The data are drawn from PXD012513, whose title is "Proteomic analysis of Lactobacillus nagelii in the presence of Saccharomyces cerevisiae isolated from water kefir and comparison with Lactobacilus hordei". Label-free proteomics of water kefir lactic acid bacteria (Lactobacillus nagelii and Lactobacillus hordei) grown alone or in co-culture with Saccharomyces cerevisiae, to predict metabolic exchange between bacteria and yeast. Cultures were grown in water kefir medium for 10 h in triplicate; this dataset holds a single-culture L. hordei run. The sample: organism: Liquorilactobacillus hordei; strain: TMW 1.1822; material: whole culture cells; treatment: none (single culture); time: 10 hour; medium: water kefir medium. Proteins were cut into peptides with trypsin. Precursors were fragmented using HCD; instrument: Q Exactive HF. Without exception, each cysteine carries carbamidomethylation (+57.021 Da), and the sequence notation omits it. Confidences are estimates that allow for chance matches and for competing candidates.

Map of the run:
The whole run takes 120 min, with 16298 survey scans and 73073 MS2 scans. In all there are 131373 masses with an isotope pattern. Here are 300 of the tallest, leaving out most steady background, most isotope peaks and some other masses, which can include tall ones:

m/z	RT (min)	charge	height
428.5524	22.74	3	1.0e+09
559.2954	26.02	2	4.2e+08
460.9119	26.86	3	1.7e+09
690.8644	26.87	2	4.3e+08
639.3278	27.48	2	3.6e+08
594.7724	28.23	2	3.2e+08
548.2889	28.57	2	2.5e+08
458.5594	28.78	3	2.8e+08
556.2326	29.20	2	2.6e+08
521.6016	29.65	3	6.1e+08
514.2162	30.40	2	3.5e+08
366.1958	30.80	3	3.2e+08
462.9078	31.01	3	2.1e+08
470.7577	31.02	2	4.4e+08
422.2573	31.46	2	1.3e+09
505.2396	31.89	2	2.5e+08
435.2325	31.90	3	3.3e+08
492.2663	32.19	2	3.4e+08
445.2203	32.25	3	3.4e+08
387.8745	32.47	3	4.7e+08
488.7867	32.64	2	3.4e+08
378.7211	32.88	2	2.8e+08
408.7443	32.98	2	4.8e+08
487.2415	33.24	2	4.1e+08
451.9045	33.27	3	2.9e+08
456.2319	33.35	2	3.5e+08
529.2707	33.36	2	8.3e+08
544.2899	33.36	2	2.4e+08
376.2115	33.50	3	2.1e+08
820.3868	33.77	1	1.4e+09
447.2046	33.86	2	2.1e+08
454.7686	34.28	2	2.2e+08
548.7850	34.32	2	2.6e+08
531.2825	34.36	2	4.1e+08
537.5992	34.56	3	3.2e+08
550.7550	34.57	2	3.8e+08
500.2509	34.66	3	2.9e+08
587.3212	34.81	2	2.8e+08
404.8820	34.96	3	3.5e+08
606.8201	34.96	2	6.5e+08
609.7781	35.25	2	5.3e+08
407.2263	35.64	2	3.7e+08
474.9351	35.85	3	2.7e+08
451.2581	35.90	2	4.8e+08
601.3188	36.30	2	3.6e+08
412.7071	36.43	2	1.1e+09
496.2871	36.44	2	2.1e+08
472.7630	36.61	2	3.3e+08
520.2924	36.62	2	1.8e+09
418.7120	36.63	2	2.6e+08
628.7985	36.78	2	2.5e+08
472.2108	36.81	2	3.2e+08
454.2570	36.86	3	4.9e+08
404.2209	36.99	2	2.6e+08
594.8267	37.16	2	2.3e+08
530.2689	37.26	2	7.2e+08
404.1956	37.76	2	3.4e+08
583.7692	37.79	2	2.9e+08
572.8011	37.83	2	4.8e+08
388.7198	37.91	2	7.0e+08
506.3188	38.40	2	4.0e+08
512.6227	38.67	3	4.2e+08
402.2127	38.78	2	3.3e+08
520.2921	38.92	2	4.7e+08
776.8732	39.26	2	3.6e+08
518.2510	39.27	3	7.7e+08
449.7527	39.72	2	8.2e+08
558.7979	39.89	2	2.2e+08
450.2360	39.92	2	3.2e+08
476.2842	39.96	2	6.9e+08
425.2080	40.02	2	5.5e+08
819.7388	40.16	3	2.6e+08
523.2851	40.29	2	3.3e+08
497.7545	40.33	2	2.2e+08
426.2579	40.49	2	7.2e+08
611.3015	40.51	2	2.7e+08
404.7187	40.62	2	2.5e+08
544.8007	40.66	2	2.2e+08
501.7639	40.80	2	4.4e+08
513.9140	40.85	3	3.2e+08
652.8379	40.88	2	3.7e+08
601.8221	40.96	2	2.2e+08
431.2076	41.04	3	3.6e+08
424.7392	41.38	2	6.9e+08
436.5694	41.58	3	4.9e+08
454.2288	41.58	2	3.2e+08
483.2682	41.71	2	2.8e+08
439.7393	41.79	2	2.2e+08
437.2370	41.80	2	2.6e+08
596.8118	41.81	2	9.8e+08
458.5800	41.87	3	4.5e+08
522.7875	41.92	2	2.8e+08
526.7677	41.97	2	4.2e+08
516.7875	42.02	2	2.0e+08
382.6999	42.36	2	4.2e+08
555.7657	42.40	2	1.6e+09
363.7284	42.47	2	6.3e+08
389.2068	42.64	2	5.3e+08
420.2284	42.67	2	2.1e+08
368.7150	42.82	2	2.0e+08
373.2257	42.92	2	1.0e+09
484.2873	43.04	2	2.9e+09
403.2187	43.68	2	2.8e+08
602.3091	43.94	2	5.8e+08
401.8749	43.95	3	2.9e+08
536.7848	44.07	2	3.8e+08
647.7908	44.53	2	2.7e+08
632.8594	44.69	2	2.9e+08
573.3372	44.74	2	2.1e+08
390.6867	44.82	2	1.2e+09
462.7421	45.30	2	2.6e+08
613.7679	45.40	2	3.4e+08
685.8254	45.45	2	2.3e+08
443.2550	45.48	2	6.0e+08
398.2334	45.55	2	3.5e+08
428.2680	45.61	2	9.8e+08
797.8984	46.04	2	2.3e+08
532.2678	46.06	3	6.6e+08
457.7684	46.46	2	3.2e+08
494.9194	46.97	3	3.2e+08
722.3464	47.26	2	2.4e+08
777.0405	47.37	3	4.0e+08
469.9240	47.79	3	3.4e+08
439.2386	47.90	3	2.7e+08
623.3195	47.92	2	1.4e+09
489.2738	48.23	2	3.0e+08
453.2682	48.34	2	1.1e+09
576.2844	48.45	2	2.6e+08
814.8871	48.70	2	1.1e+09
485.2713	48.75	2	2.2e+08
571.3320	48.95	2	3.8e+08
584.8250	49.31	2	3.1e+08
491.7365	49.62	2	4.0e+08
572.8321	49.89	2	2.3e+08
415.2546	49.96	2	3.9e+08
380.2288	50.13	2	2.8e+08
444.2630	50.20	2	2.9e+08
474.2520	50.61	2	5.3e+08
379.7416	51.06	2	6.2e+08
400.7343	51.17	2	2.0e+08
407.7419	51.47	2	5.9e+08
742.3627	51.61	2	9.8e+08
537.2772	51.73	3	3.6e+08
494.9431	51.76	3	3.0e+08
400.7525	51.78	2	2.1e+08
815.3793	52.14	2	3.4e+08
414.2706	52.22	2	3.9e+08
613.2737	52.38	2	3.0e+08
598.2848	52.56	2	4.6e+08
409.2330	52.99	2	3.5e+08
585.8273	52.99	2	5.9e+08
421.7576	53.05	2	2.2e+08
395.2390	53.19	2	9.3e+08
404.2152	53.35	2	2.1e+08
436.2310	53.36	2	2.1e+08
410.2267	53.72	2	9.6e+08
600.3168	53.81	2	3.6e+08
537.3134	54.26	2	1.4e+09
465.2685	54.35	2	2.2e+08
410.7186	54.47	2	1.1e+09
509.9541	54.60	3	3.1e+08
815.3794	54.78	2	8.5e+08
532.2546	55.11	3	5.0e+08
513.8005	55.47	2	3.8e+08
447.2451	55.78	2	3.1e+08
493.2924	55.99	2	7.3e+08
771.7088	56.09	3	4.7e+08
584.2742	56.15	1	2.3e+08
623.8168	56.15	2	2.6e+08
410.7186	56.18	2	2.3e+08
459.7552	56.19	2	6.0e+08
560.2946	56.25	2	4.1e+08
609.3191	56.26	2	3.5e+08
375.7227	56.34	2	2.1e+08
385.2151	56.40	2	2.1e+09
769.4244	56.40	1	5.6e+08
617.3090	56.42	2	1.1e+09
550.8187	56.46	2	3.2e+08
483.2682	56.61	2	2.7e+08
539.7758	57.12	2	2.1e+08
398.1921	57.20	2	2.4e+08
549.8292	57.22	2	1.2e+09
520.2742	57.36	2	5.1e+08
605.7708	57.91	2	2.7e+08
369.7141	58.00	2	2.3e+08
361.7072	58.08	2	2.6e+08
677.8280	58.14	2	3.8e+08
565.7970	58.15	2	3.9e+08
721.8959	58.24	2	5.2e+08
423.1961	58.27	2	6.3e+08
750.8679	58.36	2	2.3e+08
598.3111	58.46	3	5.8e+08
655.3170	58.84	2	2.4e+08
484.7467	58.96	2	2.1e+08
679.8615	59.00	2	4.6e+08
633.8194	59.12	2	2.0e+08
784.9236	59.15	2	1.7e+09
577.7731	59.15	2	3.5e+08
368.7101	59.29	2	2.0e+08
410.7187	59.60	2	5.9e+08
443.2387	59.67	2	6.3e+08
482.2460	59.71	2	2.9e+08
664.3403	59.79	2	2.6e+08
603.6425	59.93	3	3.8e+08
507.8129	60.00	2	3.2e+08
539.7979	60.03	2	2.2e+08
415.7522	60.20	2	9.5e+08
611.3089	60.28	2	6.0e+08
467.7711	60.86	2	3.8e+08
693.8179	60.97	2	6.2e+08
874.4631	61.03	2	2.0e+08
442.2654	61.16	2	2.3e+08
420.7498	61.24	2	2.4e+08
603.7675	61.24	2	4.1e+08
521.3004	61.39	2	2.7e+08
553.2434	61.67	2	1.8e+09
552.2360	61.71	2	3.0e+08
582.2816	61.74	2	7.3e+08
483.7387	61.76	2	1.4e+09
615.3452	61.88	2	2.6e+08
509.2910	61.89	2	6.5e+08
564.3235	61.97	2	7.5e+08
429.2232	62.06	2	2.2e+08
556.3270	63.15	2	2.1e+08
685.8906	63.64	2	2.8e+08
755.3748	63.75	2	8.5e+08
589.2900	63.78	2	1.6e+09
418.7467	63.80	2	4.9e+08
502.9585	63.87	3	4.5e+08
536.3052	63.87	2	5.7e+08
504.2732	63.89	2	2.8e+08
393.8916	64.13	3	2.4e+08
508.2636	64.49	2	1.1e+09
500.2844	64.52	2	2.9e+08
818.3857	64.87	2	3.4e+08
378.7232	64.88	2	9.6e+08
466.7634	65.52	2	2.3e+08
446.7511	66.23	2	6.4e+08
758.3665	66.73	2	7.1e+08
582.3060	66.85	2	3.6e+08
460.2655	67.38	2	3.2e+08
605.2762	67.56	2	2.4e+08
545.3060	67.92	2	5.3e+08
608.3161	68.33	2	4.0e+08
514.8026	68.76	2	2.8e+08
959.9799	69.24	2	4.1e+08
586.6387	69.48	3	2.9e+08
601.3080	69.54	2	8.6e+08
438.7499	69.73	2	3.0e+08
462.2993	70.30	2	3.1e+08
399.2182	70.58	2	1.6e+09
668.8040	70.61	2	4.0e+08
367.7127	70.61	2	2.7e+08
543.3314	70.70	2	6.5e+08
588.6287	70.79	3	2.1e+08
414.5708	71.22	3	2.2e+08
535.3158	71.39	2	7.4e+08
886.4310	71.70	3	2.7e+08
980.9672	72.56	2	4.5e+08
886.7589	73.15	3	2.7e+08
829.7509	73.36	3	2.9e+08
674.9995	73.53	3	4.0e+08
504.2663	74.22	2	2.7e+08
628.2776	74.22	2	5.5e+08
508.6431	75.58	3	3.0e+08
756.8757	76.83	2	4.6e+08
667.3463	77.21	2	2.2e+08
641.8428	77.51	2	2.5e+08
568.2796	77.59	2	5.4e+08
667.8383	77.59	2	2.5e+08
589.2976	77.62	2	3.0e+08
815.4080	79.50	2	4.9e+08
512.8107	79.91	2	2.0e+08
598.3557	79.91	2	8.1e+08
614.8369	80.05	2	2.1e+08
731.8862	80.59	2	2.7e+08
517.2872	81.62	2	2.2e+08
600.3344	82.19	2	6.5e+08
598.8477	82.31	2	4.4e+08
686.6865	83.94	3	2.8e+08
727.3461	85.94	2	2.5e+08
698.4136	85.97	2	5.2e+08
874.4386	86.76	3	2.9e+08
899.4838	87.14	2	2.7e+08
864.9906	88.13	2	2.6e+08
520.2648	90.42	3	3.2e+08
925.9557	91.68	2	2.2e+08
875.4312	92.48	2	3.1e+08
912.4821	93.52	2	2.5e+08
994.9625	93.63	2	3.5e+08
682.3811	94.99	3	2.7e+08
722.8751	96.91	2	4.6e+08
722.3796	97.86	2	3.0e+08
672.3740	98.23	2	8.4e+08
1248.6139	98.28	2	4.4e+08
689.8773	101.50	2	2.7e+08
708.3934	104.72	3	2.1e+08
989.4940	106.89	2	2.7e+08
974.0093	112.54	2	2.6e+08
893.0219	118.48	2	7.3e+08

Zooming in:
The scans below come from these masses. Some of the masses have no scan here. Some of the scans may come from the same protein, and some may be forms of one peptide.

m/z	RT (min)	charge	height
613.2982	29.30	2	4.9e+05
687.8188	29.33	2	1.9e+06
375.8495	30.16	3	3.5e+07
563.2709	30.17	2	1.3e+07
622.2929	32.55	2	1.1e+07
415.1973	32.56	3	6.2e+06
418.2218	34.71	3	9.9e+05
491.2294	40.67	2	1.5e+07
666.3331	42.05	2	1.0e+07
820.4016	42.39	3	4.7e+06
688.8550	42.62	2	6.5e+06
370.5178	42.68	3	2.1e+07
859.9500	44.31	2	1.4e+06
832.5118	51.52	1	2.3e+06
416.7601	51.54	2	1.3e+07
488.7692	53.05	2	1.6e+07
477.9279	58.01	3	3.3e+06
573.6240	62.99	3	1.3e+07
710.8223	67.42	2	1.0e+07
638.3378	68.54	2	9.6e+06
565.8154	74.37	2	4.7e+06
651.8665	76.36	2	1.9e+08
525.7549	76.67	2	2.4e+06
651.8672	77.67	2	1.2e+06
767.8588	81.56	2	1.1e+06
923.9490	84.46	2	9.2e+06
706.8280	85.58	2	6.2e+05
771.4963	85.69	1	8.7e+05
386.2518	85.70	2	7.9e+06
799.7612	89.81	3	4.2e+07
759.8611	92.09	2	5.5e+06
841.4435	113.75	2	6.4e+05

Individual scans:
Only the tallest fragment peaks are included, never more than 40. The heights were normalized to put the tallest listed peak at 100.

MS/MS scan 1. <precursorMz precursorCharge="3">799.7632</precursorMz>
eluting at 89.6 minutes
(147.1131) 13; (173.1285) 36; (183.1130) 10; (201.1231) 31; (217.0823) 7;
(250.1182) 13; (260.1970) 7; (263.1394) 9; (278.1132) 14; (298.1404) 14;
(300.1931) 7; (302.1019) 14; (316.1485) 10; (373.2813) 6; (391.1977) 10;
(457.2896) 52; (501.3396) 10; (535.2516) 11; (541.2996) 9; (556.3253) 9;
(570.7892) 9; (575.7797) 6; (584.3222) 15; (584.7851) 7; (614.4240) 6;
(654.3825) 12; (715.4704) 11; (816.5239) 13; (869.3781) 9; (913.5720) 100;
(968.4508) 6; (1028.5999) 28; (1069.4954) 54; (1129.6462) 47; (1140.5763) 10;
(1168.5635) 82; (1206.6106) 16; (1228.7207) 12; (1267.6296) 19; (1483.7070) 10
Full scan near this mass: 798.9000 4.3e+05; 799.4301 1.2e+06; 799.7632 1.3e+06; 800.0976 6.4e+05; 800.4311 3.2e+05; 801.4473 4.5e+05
Interpreted peaks: nothing assigned
Interpretation: no confident match
Some peaks fit a peptide that may have been co-isolated: TVVFHPSDEGVVTDPTTLQIIK, 3+, precursor 799.43. Ions: y1 147.11, b2 201.12, y2 260.20, b3 300.19, y3 373.28, y4 501.34, b5 584.32, y5 614.42, y6 715.47, y7 816.52, y8 913.57, y9 1028.60, b10 1069.50, y10 1129.65, b11 1168.56, y11 1228.72, b12 1267.63, b14 1483.71

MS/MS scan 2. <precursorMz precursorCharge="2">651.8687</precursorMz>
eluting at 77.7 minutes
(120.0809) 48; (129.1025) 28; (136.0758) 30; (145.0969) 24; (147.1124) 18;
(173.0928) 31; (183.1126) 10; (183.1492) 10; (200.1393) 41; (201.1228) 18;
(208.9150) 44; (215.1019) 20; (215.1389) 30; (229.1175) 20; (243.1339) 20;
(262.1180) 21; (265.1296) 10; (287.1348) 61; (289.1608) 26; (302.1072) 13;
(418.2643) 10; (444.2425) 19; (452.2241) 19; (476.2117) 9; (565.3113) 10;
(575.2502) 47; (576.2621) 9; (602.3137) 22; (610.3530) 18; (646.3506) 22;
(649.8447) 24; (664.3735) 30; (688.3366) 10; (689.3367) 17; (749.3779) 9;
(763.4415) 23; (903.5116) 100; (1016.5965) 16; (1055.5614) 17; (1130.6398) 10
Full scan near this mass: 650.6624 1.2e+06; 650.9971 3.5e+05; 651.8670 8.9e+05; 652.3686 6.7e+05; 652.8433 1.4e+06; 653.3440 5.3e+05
Interpreted peaks: {"129.10": "y1-H2O", "145.10": "a2", "147.11": "y1", "173.09": "b2", "287.13": "b3", "418.26": "y4", "903.51": "y9", "1016.60": "y10", "1130.64": "y11"}
Interpretation: TANIGDTIVATVK
Probability correct: 90%

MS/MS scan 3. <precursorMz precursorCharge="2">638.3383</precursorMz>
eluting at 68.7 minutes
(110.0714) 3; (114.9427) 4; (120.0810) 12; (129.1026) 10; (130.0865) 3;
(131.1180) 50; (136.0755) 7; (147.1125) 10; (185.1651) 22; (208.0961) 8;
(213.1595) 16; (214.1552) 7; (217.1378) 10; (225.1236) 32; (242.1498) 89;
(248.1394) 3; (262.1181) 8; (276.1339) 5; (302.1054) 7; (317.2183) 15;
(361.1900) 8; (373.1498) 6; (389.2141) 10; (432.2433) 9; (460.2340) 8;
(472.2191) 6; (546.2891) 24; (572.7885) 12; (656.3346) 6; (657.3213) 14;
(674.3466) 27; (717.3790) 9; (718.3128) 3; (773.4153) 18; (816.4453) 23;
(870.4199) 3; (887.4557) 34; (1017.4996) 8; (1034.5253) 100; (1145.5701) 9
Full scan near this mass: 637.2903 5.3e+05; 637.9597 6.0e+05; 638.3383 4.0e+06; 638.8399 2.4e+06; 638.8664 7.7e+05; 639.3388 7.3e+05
Interpreted peaks: {"120.08": "imm(F)", "129.10": "y1-H2O", "130.09": "y1-NH3", "147.11": "y1", "214.16": "a2", "225.12": "b2-NH3", "242.15": "b2", "248.14": "internal QF-CO", "262.12": "internal FN", "276.13": "internal QF", "317.22": "y3", "389.21": "b3", "432.24": "y4", "546.29": "y5", "572.79": "y10-H2O²⁺", "656.33": "y6-H2O", "657.32": "y6-NH3", "674.35": "y6", "773.42": "y7", "887.46": "y8", "1017.50": "y9-NH3", "1034.53": "y9"}
Interpretation: LQFNVQNDGLK
Probability correct: 99%

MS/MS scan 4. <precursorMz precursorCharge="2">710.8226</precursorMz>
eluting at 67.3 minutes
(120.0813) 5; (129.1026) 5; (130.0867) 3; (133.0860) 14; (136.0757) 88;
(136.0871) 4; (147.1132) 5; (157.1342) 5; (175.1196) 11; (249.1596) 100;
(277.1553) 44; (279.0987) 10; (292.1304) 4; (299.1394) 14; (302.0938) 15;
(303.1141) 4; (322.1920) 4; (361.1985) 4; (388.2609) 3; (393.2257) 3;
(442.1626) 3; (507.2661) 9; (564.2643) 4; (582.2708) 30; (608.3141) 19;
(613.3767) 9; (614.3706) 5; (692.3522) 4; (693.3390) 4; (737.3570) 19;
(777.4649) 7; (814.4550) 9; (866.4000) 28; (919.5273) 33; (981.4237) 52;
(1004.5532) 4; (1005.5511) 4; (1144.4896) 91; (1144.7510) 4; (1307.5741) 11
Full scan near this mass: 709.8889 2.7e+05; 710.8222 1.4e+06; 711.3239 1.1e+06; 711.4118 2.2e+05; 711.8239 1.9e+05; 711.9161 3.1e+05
Interpreted peaks: {"120.08": "imm(F)", "136.08": "imm(Y)", "175.12": "y1", "249.16": "a2", "277.16": "b2", "279.10": "internal YD", "322.19": "y2", "393.23": "y3", "442.16": "internal YYD", "507.27": "y4", "608.31": "y5", "737.36": "y6", "866.40": "y7", "981.42": "y8", "1144.49": "y9", "1307.57": "y10"}
Interpretation: LYYDEETNAFR
Probability correct: 99%

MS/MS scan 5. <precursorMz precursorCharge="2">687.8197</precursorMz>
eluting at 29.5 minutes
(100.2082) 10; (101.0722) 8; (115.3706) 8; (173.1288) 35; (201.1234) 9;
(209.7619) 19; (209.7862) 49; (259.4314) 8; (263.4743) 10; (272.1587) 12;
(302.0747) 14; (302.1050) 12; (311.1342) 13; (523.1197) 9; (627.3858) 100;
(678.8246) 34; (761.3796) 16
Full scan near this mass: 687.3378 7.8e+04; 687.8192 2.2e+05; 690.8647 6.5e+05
Interpreted peaks: nothing assigned
Interpretation: no peptide assigned

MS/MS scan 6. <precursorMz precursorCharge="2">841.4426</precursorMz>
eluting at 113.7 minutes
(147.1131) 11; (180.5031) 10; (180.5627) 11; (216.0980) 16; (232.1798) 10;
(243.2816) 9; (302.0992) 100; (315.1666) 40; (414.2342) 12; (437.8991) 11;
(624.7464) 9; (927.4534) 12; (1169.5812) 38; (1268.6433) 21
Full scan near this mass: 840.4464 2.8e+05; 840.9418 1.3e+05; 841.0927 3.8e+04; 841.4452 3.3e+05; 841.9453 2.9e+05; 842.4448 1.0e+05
Interpreted peaks: {"147.11": "y1", "216.10": "b2", "315.17": "b3", "414.23": "b4", "1169.58": "y9", "1268.64": "y10"}
Interpretation: NTVVVNQIYDEIFK
Probability correct: 90%

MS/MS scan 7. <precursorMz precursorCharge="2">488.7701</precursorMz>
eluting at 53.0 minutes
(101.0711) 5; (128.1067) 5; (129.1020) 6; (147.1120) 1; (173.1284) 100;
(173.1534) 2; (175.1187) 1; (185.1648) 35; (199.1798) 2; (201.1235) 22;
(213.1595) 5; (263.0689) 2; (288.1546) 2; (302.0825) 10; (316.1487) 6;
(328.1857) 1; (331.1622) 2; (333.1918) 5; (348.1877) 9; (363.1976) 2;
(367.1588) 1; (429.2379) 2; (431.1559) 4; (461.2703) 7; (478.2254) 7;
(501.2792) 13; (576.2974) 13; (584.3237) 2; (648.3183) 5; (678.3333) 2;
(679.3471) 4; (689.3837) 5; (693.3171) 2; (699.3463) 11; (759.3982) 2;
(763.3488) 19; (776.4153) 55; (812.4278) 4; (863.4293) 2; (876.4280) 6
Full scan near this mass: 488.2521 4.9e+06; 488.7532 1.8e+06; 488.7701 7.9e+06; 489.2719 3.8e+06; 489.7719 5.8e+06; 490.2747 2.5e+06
Interpreted peaks: {"129.10": "y1-H2O", "147.11": "y1", "173.13": "a2", "201.12": "b2", "288.15": "b3", "316.15": "internal SID", "331.16": "y3-NH3", "348.19": "y3", "429.24": "y8-H2O²⁺", "461.27": "y4", "576.30": "y5", "689.38": "y6", "776.42": "y7"}
Interpretation: TVSIDLNSK
Probability correct: 99%
Likely also present: VIDM[+15.9949]PAWK, 2+, precursor 488.25. Ions: b2 213.16, b3 328.19, y2 333.19, y4 501.28, y5 648.32, y6 763.35, y7 876.43

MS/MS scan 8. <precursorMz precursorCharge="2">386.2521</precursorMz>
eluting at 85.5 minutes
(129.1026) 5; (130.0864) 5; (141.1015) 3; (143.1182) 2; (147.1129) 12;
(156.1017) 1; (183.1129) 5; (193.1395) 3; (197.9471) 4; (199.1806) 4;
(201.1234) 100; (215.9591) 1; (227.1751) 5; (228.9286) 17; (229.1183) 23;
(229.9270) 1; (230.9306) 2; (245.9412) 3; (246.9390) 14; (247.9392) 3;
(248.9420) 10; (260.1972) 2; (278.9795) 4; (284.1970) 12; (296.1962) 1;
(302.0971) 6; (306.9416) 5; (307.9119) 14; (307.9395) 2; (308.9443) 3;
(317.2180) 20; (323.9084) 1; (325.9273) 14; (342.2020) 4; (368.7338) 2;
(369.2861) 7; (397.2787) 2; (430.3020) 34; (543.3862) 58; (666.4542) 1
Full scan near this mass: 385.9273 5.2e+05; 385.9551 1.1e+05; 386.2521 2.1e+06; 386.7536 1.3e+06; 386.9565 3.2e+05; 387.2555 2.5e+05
Interpreted peaks: {"129.10": "y1-H2O", "130.09": "y1-NH3", "147.11": "y1", "199.18": "internal LL-CO", "201.12": "a2", "227.18": "internal LL", "229.12": "b2", "260.20": "y2", "284.20": "internal LLG", "317.22": "y3", "342.20": "b3", "397.28": "internal LLLG", "430.30": "y4", "543.39": "y5"}
Interpretation: DLLLGIK
Probability correct: 99%

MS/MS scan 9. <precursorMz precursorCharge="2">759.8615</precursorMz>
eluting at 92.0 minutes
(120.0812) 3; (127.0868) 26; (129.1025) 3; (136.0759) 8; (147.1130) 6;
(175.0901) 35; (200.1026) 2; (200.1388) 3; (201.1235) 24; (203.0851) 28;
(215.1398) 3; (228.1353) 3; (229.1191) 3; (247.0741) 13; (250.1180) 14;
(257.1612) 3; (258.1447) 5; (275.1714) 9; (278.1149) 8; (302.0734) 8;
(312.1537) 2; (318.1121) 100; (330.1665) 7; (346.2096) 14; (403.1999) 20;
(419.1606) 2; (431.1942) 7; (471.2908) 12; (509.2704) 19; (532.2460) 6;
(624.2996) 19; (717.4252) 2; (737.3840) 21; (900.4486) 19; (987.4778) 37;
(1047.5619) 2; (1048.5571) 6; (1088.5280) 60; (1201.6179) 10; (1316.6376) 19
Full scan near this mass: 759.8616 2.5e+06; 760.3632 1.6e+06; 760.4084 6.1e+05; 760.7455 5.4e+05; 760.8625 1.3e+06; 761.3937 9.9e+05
Interpreted peaks: {"129.10": "y1-H2O", "136.08": "imm(Y)", "147.11": "y1", "175.09": "a2", "200.10": "internal AQ", "201.12": "internal DI-CO", "203.09": "b2", "215.14": "internal IT", "229.12": "internal DI", "247.07": "internal MD", "257.16": "y2-H2O", "258.14": "y2-NH3", "275.17": "y2", "312.15": "internal DIT-H2O", "318.11": "b3", "330.17": "internal DIT", "346.21": "y3", "403.20": "a4", "431.19": "b4", "509.27": "y4", "532.25": "b5", "624.30": "y5", "737.38": "y6", "900.45": "y7", "987.48": "y8", "1088.53": "y9", "1201.62": "y10", "1316.64": "y11"}
Interpretation: AMDITSYLDYAQK
Probability correct: 99%

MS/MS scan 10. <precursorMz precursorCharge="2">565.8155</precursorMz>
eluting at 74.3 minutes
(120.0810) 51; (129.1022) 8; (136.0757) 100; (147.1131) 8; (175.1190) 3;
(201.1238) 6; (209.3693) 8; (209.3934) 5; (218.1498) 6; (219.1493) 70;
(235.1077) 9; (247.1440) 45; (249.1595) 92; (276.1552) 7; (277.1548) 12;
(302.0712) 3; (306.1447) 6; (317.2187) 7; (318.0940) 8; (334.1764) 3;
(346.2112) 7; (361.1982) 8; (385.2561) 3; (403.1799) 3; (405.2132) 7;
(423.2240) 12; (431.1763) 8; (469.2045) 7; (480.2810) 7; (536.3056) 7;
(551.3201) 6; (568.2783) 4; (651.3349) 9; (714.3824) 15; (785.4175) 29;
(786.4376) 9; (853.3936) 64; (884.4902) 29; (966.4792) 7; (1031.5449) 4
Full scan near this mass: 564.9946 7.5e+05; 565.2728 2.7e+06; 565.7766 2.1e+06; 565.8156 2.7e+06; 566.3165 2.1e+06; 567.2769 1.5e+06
Interpreted peaks: {"120.08": "imm(F)", "129.10": "y1-H2O", "136.08": "imm(Y)", "147.11": "y1", "201.12": "y2-NH3", "218.15": "y2", "219.15": "a2", "235.11": "internal AY", "247.14": "b2", "306.14": "internal AYA", "317.22": "y3", "334.18": "internal VAY", "346.21": "b3", "405.21": "internal VAYA", "469.20": "internal AYAY", "480.28": "y4", "551.32": "y5", "714.38": "y6", "785.42": "y7", "884.49": "y8", "1031.54": "y9"}
Interpretation: VFVAYAYVAK
Probability correct: 99%
Likely also present: YISDDLFEK, 2+, precursor 565.27. Ions: y2 276.16, b2 277.15, y3 423.22, y4 536.31, y5 651.33, y7 853.39, y8 966.48

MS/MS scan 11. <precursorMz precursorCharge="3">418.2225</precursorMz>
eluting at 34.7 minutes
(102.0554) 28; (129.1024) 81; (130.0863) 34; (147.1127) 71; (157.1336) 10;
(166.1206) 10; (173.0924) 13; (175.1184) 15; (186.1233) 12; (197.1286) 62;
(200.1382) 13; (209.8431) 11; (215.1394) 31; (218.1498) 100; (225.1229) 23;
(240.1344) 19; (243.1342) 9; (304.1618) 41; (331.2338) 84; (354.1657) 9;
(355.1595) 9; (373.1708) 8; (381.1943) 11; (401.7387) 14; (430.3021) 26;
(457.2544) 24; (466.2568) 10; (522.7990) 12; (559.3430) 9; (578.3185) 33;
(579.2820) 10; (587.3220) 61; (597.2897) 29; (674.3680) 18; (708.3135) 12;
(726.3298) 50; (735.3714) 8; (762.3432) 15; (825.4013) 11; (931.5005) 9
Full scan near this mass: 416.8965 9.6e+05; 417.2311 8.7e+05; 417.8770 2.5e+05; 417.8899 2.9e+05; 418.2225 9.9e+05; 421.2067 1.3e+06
Interpreted peaks: nothing assigned
Interpretation: no peptide assigned

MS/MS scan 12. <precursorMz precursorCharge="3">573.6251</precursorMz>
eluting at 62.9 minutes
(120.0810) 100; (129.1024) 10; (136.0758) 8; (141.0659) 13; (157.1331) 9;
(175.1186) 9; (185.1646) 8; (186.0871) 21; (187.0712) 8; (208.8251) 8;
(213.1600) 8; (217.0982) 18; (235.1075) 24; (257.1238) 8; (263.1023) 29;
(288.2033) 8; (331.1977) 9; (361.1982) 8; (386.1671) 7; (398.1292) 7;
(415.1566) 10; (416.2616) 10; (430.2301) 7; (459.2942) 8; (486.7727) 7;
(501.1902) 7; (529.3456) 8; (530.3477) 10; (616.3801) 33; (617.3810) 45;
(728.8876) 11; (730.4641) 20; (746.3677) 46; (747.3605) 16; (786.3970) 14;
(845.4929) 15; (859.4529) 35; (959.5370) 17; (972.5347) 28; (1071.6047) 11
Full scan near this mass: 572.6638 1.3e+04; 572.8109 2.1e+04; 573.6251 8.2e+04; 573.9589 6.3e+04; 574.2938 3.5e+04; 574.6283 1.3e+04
Interpreted peaks: {"120.08": "imm(F)", "129.10": "y1-H2O", "185.16": "internal VI-CO", "186.09": "internal NA", "213.16": "internal VI", "235.11": "a2", "257.12": "internal NAA", "263.10": "b2", "331.20": "y3", "386.17": "internal ENAA", "430.23": "y8²⁺", "459.29": "y4", "486.77": "y9²⁺", "728.89": "y14²⁺", "746.37": "y7", "786.40": "y15²⁺", "859.45": "y8", "972.53": "y9", "1071.60": "y10"}
Interpretation: FDENAAVIIGDDKSPK
Probability correct: 99%

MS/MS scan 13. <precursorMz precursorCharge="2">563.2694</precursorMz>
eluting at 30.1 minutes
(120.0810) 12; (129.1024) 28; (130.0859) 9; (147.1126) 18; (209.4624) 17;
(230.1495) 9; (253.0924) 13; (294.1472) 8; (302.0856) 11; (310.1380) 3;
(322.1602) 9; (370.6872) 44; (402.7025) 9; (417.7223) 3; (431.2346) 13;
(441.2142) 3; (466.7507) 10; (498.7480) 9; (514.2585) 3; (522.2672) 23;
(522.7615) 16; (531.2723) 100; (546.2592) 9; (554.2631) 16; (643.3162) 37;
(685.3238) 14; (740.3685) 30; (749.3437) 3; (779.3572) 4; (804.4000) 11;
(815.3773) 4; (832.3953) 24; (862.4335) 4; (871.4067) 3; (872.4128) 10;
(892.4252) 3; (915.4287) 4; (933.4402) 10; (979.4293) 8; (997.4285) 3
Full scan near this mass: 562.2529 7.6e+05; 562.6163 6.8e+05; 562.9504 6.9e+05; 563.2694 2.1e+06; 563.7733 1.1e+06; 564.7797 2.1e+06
Interpreted peaks: {"120.08": "imm(F)", "129.10": "y1-H2O", "130.09": "y1-NH3", "147.11": "y1", "230.15": "y2-CH4SO", "294.15": "y2", "441.21": "y3", "466.75": "y8-CH4SO²⁺", "498.75": "y8²⁺", "514.26": "b4", "531.27": "precursor-CH4SO²⁺", "554.26": "precursor-H2O²⁺", "685.32": "b6", "804.40": "a7", "832.40": "b7", "915.43": "b8-CH4SO", "979.43": "b8"}
Interpretation: ELRDGNFM[+15.9949]K
Probability correct: 99%

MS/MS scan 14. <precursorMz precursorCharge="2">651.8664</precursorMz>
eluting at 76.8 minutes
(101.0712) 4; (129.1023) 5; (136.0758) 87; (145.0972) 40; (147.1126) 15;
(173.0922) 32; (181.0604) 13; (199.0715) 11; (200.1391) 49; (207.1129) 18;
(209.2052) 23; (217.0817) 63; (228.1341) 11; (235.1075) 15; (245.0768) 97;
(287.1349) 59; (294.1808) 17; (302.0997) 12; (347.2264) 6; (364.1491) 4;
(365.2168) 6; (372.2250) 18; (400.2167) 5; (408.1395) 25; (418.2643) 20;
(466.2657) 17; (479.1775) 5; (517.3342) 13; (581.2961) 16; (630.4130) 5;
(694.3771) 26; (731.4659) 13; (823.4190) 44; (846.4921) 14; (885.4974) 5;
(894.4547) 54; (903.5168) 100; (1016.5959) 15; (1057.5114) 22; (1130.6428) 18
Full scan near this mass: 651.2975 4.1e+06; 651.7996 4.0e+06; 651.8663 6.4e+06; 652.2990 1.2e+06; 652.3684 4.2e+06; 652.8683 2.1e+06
The same precursor as scan 2. Recurring here: scan 2's b2, b3, y1, y4, y9, y10 and y11.
Interpreted peaks: {"129.10": "y1-H2O", "145.10": "a2", "147.11": "y1", "173.09": "b2", "287.13": "b3", "347.23": "y3", "372.23": "a4", "400.22": "b4", "418.26": "y4", "517.33": "y5", "630.41": "y6", "731.47": "y7", "846.49": "y8", "885.50": "y9-H2O", "903.52": "y9", "1016.60": "y10", "1130.64": "y11"}
Interpretation: TANIGDTIVATVK
Probability correct: 99%
Likely also present: DEYAEIDTAFK, 2+, precursor 651.30. Ions: b2 245.08, y2 294.18, y3 365.22, b3 408.14, y4 466.27, b4 479.18, y5 581.30, y6 694.38, y7 823.42, y8 894.45

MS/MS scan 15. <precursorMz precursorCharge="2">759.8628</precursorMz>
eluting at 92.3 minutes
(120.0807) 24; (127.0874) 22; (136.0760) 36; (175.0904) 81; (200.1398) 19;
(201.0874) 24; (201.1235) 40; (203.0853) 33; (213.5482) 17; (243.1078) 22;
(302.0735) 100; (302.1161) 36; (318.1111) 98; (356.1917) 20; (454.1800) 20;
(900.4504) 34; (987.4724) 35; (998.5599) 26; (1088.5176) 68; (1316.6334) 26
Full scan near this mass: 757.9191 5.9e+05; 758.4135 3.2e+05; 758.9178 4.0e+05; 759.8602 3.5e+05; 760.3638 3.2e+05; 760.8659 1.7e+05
Same precursor as scan 9 and at about the same time. The peaks in common include scan 9's b2, b3, y7, y8, y9 and y11.
Interpreted peaks: {"136.08": "imm(Y)", "175.09": "a2", "203.09": "b2", "318.11": "b3", "900.45": "y7", "987.47": "y8", "1088.52": "y9", "1316.63": "y11"}
Interpretation: AMDITSYLDYAQK
Probability correct: 90%

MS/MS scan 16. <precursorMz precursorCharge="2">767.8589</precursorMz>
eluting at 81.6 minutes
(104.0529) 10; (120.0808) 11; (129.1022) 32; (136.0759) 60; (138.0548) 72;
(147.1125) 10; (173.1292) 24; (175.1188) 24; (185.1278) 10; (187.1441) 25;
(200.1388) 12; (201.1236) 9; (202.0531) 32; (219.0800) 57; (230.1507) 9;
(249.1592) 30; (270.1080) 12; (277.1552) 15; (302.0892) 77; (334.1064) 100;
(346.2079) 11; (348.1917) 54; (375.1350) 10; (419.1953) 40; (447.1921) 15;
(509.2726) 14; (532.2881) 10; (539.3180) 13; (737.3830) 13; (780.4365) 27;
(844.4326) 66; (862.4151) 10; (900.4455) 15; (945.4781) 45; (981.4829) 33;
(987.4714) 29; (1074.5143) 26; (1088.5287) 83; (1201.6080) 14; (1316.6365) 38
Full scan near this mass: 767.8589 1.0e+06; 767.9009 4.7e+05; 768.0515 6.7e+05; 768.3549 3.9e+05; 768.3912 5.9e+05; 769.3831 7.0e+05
Compared with scan 15, this peptide measures about 15.99 Da heavier. Recurring here: scan 15's y7, y8, y9 and y11. Shifted by that mass: scan 15's b2 to 219.08, b3 to 334.11.
Interpreted peaks: {"104.05": "imm(M)", "129.10": "y1-H2O", "136.08": "imm(Y)", "147.11": "y1", "219.08": "b2", "270.11": "b3-CH4SO", "334.11": "b3", "346.21": "y3", "419.20": "a4", "447.19": "b4", "509.27": "y4", "737.38": "y6", "900.45": "y7", "987.47": "y8", "1088.53": "y9", "1201.61": "y10", "1316.64": "y11"}
Interpretation: AM[+15.9949]DITSYLDYAQK
Probability correct: 99%
Likely also present: AIYLETPTNPLM[+15.9949]R, 2+, precursor 767.90. Ions: y1 175.12, b2 185.13, b3 348.19, y4 532.29, y7 844.43, y8 945.48

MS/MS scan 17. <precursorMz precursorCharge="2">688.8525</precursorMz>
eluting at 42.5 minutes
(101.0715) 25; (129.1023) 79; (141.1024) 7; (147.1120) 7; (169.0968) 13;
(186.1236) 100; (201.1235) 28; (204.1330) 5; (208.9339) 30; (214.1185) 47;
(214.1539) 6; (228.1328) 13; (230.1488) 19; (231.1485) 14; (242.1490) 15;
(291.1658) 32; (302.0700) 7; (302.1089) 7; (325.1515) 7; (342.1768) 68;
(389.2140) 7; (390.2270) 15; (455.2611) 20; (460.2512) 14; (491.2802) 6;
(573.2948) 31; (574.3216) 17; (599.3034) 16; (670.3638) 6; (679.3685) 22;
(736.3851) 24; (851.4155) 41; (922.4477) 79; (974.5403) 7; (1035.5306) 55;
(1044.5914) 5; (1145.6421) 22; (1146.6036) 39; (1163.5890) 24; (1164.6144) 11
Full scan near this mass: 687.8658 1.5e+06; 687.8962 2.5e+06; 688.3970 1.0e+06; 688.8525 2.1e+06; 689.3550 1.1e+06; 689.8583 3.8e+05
Interpreted peaks: {"101.07": "imm(Q)", "129.10": "y1-H2O", "147.11": "y1", "186.12": "a2", "201.12": "internal TV", "204.13": "y2", "214.12": "b2", "214.15": "internal QL-CO", "228.13": "internal VQ", "242.15": "internal QL", "291.17": "y3", "325.15": "b3-NH3", "342.18": "b3", "455.26": "b4", "491.28": "y5", "573.29": "y12-H2O²⁺", "574.32": "y6-H2O", "679.37": "y7", "736.39": "y8", "851.42": "y9", "922.45": "y10", "1035.53": "y11", "1163.59": "y12"}
Interpretation: NVQLADGSTTVSGK
Probability correct: 99%

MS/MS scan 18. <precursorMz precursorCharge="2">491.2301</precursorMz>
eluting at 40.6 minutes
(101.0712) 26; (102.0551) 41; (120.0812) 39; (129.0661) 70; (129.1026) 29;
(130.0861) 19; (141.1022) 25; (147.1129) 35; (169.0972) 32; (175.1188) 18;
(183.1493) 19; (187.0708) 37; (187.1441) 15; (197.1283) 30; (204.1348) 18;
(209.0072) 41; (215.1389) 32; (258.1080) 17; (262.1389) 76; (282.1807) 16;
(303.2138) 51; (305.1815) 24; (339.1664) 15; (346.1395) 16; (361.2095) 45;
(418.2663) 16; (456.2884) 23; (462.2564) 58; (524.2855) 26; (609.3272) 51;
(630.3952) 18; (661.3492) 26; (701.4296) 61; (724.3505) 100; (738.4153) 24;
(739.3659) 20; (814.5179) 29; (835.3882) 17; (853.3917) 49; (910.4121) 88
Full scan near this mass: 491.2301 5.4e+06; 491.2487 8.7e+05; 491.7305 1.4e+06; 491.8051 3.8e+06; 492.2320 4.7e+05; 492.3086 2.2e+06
Interpreted peaks: {"101.07": "a2", "102.06": "imm(E)", "120.08": "imm(F)", "129.07": "b2", "129.10": "y1-H2O", "130.09": "y1-NH3", "147.11": "y1", "187.07": "internal GE", "258.11": "b3", "262.14": "y2", "361.21": "y3", "462.26": "y4", "609.33": "y5", "724.35": "y6", "835.39": "y7-H2O", "853.39": "y7", "910.41": "y8"}
Interpretation: AGEDFTVDK
Probability correct: 99%
Likely also present: APIAIVDKR, 2+, precursor 491.80. Ions: b2 169.10, y1 175.12, b3 282.18, y2 303.21, y5 630.40, y6 701.43, y7 814.52

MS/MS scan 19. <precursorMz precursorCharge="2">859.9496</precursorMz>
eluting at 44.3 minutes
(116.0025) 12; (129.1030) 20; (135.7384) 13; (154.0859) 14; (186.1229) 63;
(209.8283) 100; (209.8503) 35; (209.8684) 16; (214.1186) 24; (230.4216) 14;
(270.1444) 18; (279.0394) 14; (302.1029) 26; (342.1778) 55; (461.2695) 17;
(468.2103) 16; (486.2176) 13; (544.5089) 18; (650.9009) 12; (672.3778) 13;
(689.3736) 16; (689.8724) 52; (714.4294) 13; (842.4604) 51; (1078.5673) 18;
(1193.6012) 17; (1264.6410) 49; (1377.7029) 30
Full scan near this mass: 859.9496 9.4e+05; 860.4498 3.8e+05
Compared with scan 17, this peptide measures about 342.19 Da heavier. Recurring here: scan 17's b2 and b3. Shifted by that mass: scan 17's y8 to 1078.57 (y11 here), y9 to 1193.60 (y12 here), y10 to 1264.64 (y13 here).
Interpreted peaks: {"129.10": "y1-H2O", "186.12": "a2", "214.12": "b2", "342.18": "b3", "689.37": "y14²⁺", "1078.57": "y11", "1193.60": "y12", "1264.64": "y13"}
Interpretation: NVQLADGSTTVSGKVDK
Probability correct: 90%

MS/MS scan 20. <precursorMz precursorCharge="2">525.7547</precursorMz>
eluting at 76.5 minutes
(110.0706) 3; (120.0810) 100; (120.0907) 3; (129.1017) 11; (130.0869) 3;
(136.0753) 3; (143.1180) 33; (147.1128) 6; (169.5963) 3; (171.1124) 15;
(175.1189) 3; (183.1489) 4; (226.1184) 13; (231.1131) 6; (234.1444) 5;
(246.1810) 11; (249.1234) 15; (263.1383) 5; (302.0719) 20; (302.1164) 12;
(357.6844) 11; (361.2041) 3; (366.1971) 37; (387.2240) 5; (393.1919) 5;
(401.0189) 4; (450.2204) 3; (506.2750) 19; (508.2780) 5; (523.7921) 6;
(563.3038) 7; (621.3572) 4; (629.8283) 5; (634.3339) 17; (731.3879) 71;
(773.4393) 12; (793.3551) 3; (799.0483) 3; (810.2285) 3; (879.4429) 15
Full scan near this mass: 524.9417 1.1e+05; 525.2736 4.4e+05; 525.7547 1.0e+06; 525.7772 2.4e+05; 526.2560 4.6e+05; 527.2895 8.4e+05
Interpreted peaks: {"120.08": "imm(F)", "175.12": "y1", "226.12": "internal PQ", "302.12": "b3-H2O", "357.68": "y6-NH3²⁺", "366.20": "y6²⁺", "393.19": "y3", "506.28": "y4", "634.33": "y5", "731.39": "y6"}
Interpretation: DGFPQLSMR
Probability correct: 90%

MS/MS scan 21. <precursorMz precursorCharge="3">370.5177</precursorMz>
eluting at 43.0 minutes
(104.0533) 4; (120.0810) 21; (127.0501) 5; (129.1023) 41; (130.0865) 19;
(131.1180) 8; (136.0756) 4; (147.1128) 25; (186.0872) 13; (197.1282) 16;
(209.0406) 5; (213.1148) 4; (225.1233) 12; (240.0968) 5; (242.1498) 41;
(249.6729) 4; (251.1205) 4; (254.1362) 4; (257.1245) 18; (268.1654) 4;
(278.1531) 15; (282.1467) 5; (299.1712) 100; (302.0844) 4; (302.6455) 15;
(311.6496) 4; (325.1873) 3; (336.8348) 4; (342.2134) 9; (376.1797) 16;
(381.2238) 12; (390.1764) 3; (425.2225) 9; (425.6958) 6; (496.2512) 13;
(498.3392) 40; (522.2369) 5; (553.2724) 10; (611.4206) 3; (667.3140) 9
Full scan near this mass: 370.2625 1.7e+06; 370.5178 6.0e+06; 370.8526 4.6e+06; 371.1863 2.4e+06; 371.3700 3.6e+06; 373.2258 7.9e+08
Against scan 13, this peptide measures about 15.99 Da lighter. Shared peaks include scan 13's y1. Moved by the same mass: that scan's y2 to 278.15, y3 to 425.22.
Interpreted peaks: {"104.05": "imm(M)", "120.08": "imm(F)", "129.10": "y1-H2O", "130.09": "y1-NH3", "147.11": "y1", "213.11": "y3²⁺", "225.12": "b2-H2O", "278.15": "y2", "381.22": "b3-H2O", "425.22": "y3", "425.70": "y7-NH3²⁺", "496.25": "b4-H2O", "522.24": "y4-NH3", "553.27": "b5-H2O", "667.31": "b6-H2O"}
Interpretation: ELRDGNFMK
Probability correct: 90%

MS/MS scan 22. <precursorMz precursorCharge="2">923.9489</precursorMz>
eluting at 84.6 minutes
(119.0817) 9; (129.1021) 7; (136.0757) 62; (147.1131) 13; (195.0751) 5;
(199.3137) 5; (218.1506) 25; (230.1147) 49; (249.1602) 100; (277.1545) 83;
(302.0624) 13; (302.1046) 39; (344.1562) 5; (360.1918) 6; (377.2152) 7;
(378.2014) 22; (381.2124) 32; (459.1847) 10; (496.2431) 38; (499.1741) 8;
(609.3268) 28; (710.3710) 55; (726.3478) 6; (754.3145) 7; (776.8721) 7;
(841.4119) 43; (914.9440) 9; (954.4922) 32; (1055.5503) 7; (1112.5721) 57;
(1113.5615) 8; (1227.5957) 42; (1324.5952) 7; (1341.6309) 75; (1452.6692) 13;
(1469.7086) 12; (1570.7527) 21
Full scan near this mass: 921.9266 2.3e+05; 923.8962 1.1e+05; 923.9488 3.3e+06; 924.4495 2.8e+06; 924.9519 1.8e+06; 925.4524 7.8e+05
Interpreted peaks: nothing assigned
Interpretation: unknown

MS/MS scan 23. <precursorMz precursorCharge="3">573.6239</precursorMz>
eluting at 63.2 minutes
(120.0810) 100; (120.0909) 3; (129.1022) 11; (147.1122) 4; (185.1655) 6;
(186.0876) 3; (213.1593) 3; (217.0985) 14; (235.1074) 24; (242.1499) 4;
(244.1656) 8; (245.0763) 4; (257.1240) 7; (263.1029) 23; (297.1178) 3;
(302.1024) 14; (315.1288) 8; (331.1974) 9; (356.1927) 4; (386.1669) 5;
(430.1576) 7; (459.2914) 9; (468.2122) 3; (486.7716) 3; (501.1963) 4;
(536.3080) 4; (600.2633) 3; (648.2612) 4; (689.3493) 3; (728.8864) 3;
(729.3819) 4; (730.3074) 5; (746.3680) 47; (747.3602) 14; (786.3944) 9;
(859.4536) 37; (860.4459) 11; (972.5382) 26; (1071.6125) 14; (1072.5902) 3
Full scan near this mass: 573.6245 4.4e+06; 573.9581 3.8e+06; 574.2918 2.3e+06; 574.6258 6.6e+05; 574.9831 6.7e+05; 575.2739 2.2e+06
Same precursor as scan 12 and at about the same time. Recurring here: scan 12's y4, y7, y8, y9, y9²⁺, y10, y14²⁺ and y15²⁺.
Interpreted peaks: {"120.08": "imm(F)", "129.10": "y1-H2O", "147.11": "y1", "185.17": "internal VI-CO", "186.09": "internal NA", "213.16": "internal VI", "235.11": "a2", "242.15": "internal AAV", "244.17": "y2", "245.08": "internal DE", "257.12": "internal NAA", "263.10": "b2", "297.12": "internal ENA-H2O", "315.13": "internal ENA", "331.20": "y3", "356.19": "internal NAAV", "386.17": "internal ENAA", "430.16": "internal DENA", "459.29": "y4", "486.77": "y9²⁺", "536.31": "y10²⁺", "648.26": "b6", "689.35": "y6", "728.89": "y14²⁺", "729.38": "y14²⁺ M+1", "730.31": "b7-NH3", "746.37": "y7", "786.39": "y15²⁺", "859.45": "y8", "972.54": "y9", "1071.61": "y10"}
Interpretation: FDENAAVIIGDDKSPK
Probability correct: 99%

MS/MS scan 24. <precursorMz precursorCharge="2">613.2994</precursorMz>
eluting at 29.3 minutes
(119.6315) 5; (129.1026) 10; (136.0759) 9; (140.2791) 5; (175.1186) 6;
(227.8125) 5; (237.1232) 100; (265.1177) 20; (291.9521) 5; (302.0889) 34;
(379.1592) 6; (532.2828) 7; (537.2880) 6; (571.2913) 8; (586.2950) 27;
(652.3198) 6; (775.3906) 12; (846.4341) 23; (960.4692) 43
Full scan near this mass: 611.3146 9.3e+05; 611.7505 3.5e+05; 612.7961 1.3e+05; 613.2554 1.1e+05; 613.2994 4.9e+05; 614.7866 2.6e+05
Interpreted peaks: nothing assigned
Interpretation: no confident match

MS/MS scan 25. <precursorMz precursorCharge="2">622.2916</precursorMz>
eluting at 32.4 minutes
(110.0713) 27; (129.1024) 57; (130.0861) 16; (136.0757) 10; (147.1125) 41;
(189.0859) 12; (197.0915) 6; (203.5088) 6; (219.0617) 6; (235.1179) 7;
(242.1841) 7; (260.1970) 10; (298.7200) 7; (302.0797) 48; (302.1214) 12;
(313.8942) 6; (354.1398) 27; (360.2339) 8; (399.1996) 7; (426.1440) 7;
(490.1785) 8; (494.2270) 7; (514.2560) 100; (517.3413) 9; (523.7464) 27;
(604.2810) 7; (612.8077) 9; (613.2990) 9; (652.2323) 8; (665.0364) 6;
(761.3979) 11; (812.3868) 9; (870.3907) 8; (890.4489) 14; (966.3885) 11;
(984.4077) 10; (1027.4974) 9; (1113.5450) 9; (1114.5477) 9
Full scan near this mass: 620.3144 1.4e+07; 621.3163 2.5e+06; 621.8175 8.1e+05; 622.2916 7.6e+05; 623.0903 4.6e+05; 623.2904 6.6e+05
Interpreted peaks: {"110.07": "imm(H)", "129.10": "y1-H2O", "130.09": "y1-NH3", "147.11": "y1", "189.09": "a2", "242.18": "y2-H2O", "260.20": "y2", "354.14": "b3", "514.26": "y9²⁺", "517.34": "y5", "613.30": "precursor-H2O²⁺", "761.40": "y7", "890.45": "y8", "966.39": "b9-H2O", "984.41": "b9", "1027.50": "y9"}
Interpretation: SEHEEDGSLIK
Probability correct: 99%

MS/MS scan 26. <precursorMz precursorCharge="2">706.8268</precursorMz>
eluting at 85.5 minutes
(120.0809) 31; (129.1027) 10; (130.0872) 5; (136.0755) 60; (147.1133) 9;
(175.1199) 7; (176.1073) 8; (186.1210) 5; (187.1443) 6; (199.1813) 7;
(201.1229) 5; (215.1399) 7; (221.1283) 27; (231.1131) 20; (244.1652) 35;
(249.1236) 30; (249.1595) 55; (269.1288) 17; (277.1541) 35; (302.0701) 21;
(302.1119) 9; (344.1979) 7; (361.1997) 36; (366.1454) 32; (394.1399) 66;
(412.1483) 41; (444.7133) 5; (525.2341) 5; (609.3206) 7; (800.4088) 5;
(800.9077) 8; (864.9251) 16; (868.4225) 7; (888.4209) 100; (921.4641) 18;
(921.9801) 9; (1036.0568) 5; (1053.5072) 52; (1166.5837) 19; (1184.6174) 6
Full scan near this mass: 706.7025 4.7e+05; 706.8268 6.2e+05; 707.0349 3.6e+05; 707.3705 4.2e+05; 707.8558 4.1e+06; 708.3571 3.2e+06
Interpreted peaks: nothing assigned
Interpretation: none found

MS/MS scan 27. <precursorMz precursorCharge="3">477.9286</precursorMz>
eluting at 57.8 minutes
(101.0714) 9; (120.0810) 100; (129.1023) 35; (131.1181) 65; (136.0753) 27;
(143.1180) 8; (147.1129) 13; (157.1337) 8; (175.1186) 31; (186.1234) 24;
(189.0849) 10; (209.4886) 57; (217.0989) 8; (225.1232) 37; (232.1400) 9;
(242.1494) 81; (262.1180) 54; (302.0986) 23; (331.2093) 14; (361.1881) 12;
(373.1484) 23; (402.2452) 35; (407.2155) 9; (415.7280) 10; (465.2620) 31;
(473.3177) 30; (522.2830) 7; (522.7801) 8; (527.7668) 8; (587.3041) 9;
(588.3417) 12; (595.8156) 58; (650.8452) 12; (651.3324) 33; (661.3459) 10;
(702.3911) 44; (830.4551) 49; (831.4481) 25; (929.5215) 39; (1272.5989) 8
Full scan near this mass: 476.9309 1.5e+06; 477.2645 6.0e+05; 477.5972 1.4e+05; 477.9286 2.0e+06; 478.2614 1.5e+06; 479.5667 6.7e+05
Against scan 3, the neutral mass is about 156.10 Da heavier. Shared peaks include scan 3's b2. Moved by the same mass: scan 3's y3 to 473.32 (y4 here), y4 to 588.34 (y5 here), y5 to 702.39 (y6 here), y6 to 830.46 (y7 here), y7 to 929.52 (y8 here).
Interpreted peaks: {"101.07": "imm(Q)", "120.08": "imm(F)", "175.12": "y1", "225.12": "b2-NH3", "242.15": "b2", "262.12": "internal FN", "361.19": "internal FNV", "407.22": "y7-NH3²⁺", "415.73": "y7²⁺", "465.26": "y8²⁺", "473.32": "y4", "522.28": "y9²⁺", "522.78": "y9²⁺ M+1", "587.30": "y10-NH3²⁺", "588.34": "y5", "595.82": "y10²⁺", "650.85": "y11-H2O²⁺", "651.33": "y11-NH3²⁺", "702.39": "y6", "830.46": "y7", "929.52": "y8"}
Interpretation: LQFNVQNDGLKR
Probability correct: 99%

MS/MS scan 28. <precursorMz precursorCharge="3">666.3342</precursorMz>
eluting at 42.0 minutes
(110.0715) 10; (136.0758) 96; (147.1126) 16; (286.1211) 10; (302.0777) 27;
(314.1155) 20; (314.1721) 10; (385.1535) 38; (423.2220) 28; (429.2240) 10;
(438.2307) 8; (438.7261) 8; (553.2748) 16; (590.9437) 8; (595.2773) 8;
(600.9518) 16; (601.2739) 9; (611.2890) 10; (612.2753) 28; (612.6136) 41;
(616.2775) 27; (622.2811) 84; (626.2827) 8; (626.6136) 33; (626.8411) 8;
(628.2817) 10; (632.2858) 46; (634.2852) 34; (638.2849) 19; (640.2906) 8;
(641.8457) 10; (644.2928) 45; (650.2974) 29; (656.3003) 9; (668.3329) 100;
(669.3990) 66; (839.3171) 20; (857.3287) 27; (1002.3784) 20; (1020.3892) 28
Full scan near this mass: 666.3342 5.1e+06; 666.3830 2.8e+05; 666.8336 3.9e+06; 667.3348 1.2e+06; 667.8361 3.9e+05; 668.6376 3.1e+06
Interpreted peaks: nothing assigned
Interpretation: no confident match

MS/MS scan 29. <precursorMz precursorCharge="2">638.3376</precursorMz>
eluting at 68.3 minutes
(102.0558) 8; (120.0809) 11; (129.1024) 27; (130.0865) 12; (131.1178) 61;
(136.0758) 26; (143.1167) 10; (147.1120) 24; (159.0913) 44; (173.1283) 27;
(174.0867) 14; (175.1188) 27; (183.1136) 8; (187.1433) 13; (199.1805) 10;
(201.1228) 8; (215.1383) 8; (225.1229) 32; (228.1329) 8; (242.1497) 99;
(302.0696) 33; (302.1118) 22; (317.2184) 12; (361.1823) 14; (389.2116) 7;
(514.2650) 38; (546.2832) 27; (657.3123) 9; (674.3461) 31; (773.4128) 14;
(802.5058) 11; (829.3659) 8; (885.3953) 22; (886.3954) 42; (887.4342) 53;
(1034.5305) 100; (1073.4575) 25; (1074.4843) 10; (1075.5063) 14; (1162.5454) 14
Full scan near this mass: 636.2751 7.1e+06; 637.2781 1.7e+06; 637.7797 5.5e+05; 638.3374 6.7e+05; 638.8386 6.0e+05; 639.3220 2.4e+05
Same precursor as scan 3 and at about the same time. Recurring here: that scan's b2, b3, y1, y3, y5, y6, y7 and y9.
Interpreted peaks: {"120.08": "imm(F)", "129.10": "y1-H2O", "130.09": "y1-NH3", "147.11": "y1", "225.12": "b2-NH3", "242.15": "b2", "317.22": "y3", "389.21": "b3", "546.28": "y5", "657.31": "y6-NH3", "674.35": "y6", "773.41": "y7", "1034.53": "y9"}
Interpretation: LQFNVQNDGLK
Probability correct: 99%

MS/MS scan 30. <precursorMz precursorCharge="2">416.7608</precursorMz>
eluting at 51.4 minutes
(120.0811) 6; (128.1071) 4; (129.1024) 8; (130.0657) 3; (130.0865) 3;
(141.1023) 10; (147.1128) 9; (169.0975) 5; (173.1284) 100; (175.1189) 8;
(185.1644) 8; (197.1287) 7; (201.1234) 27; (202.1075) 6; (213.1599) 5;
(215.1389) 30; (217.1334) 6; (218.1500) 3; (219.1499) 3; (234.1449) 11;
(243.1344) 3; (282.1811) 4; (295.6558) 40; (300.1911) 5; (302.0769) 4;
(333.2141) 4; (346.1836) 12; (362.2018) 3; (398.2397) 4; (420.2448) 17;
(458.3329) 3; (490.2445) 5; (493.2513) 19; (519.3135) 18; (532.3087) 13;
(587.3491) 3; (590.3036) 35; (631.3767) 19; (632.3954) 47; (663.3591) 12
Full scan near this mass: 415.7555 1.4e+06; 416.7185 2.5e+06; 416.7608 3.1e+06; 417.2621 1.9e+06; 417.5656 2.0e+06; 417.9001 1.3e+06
Interpreted peaks: {"129.10": "y1-H2O", "130.09": "y1-NH3", "147.11": "y1", "173.13": "a2", "185.16": "internal IV-CO", "201.12": "b2", "213.16": "internal IV", "234.14": "y2", "282.18": "internal IVS-H2O", "300.19": "internal IVS", "333.21": "y3", "420.24": "y4", "519.31": "y5", "632.40": "y6"}
Interpretation: SIIVSVSK
Probability correct: 99%

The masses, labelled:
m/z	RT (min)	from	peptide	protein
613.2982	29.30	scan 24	no label	-
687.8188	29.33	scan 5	no label	-
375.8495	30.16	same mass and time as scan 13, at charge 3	ELRDGNFM[+15.9949]K	rplN
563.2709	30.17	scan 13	ELRDGNFM[+15.9949]K	rplN
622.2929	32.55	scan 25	SEHEEDGSLIK	Methyltransferase (A0A3S6QQ66)
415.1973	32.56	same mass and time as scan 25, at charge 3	SEHEEDGSLIK	Methyltransferase (A0A3S6QQ66)
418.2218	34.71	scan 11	no label	-
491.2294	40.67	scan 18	AGEDFTVDK	Methyltransferase (A0A3S6QQ66)
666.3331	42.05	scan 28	no label	-
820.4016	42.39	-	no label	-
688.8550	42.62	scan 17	NVQLADGSTTVSGK	flgD
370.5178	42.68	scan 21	ELRDGNFMK	rplN
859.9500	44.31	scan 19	NVQLADGSTTVSGKVDK	flgD
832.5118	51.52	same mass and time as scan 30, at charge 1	SIIVSVSK	Methyltransferase (A0A3S6QQ66)
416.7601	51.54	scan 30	SIIVSVSK	Methyltransferase (A0A3S6QQ66)
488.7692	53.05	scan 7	TVSIDLNSK	Methyltransferase (A0A3S6QQ66)
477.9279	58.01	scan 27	LQFNVQNDGLKR	Methyltransferase (A0A3S6QQ66)
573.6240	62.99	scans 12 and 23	FDENAAVIIGDDKSPK	rplN
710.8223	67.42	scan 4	LYYDEETNAFR	Methyltransferase (A0A3S6QQ66)
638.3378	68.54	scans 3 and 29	LQFNVQNDGLK	Methyltransferase (A0A3S6QQ66)
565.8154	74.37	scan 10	VFVAYAYVAK	Methyltransferase (A0A3S6QQ66)
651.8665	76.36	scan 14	TANIGDTIVATVK	rplN
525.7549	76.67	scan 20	DGFPQLSMR	Methyltransferase (A0A3S6QQ66)
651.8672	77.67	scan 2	TANIGDTIVATVK	rplN
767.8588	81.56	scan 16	AM[+15.9949]DITSYLDYAQK	Methyltransferase (A0A3S6QQ66)
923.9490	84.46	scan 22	no label	-
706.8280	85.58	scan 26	no label	-
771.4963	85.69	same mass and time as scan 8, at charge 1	DLLLGIK	Methyltransferase (A0A3S6QQ66)
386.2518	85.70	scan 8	DLLLGIK	Methyltransferase (A0A3S6QQ66)
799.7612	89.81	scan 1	no label	-
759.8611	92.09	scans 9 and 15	AMDITSYLDYAQK	Methyltransferase (A0A3S6QQ66)
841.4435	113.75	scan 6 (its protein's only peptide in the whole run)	NTVVVNQIYDEIFK	Uncharacterized protein (A0A3Q8CXT6) (rests on one peptide)

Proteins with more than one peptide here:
- Scans 2, 12, 13, 14, 21 and 23: 3 peptides of Large ribosomal subunit protein uL14 (rplN, A0A3S6QMG2, Liquorilactobacillus hordei). These scans cover residues 32-44, 79-94 and 105-113 of its 122 residues.
- Scans 3, 4, 7, 8, 9, 10, 15, 16, 18, 20, 25, 27, 29 and 30: 11 peptides of Methyltransferase (BSQ49_08475, A0A3S6QQ66, Liquorilactobacillus hordei). These scans cover residues 16-24, 29-39, 45-54, 90-100, 155-166, 204-210, 241-249, 272-284, 367-375 and 385-392 of its 395 residues.
- Scans 17 and 19: 2 peptides of Flagellar basal-body rod modification protein FlgD (flgD, A0A0A7RFP1, Liquorilactobacillus hordei). These scans cover residues 99-115 of its 146 residues.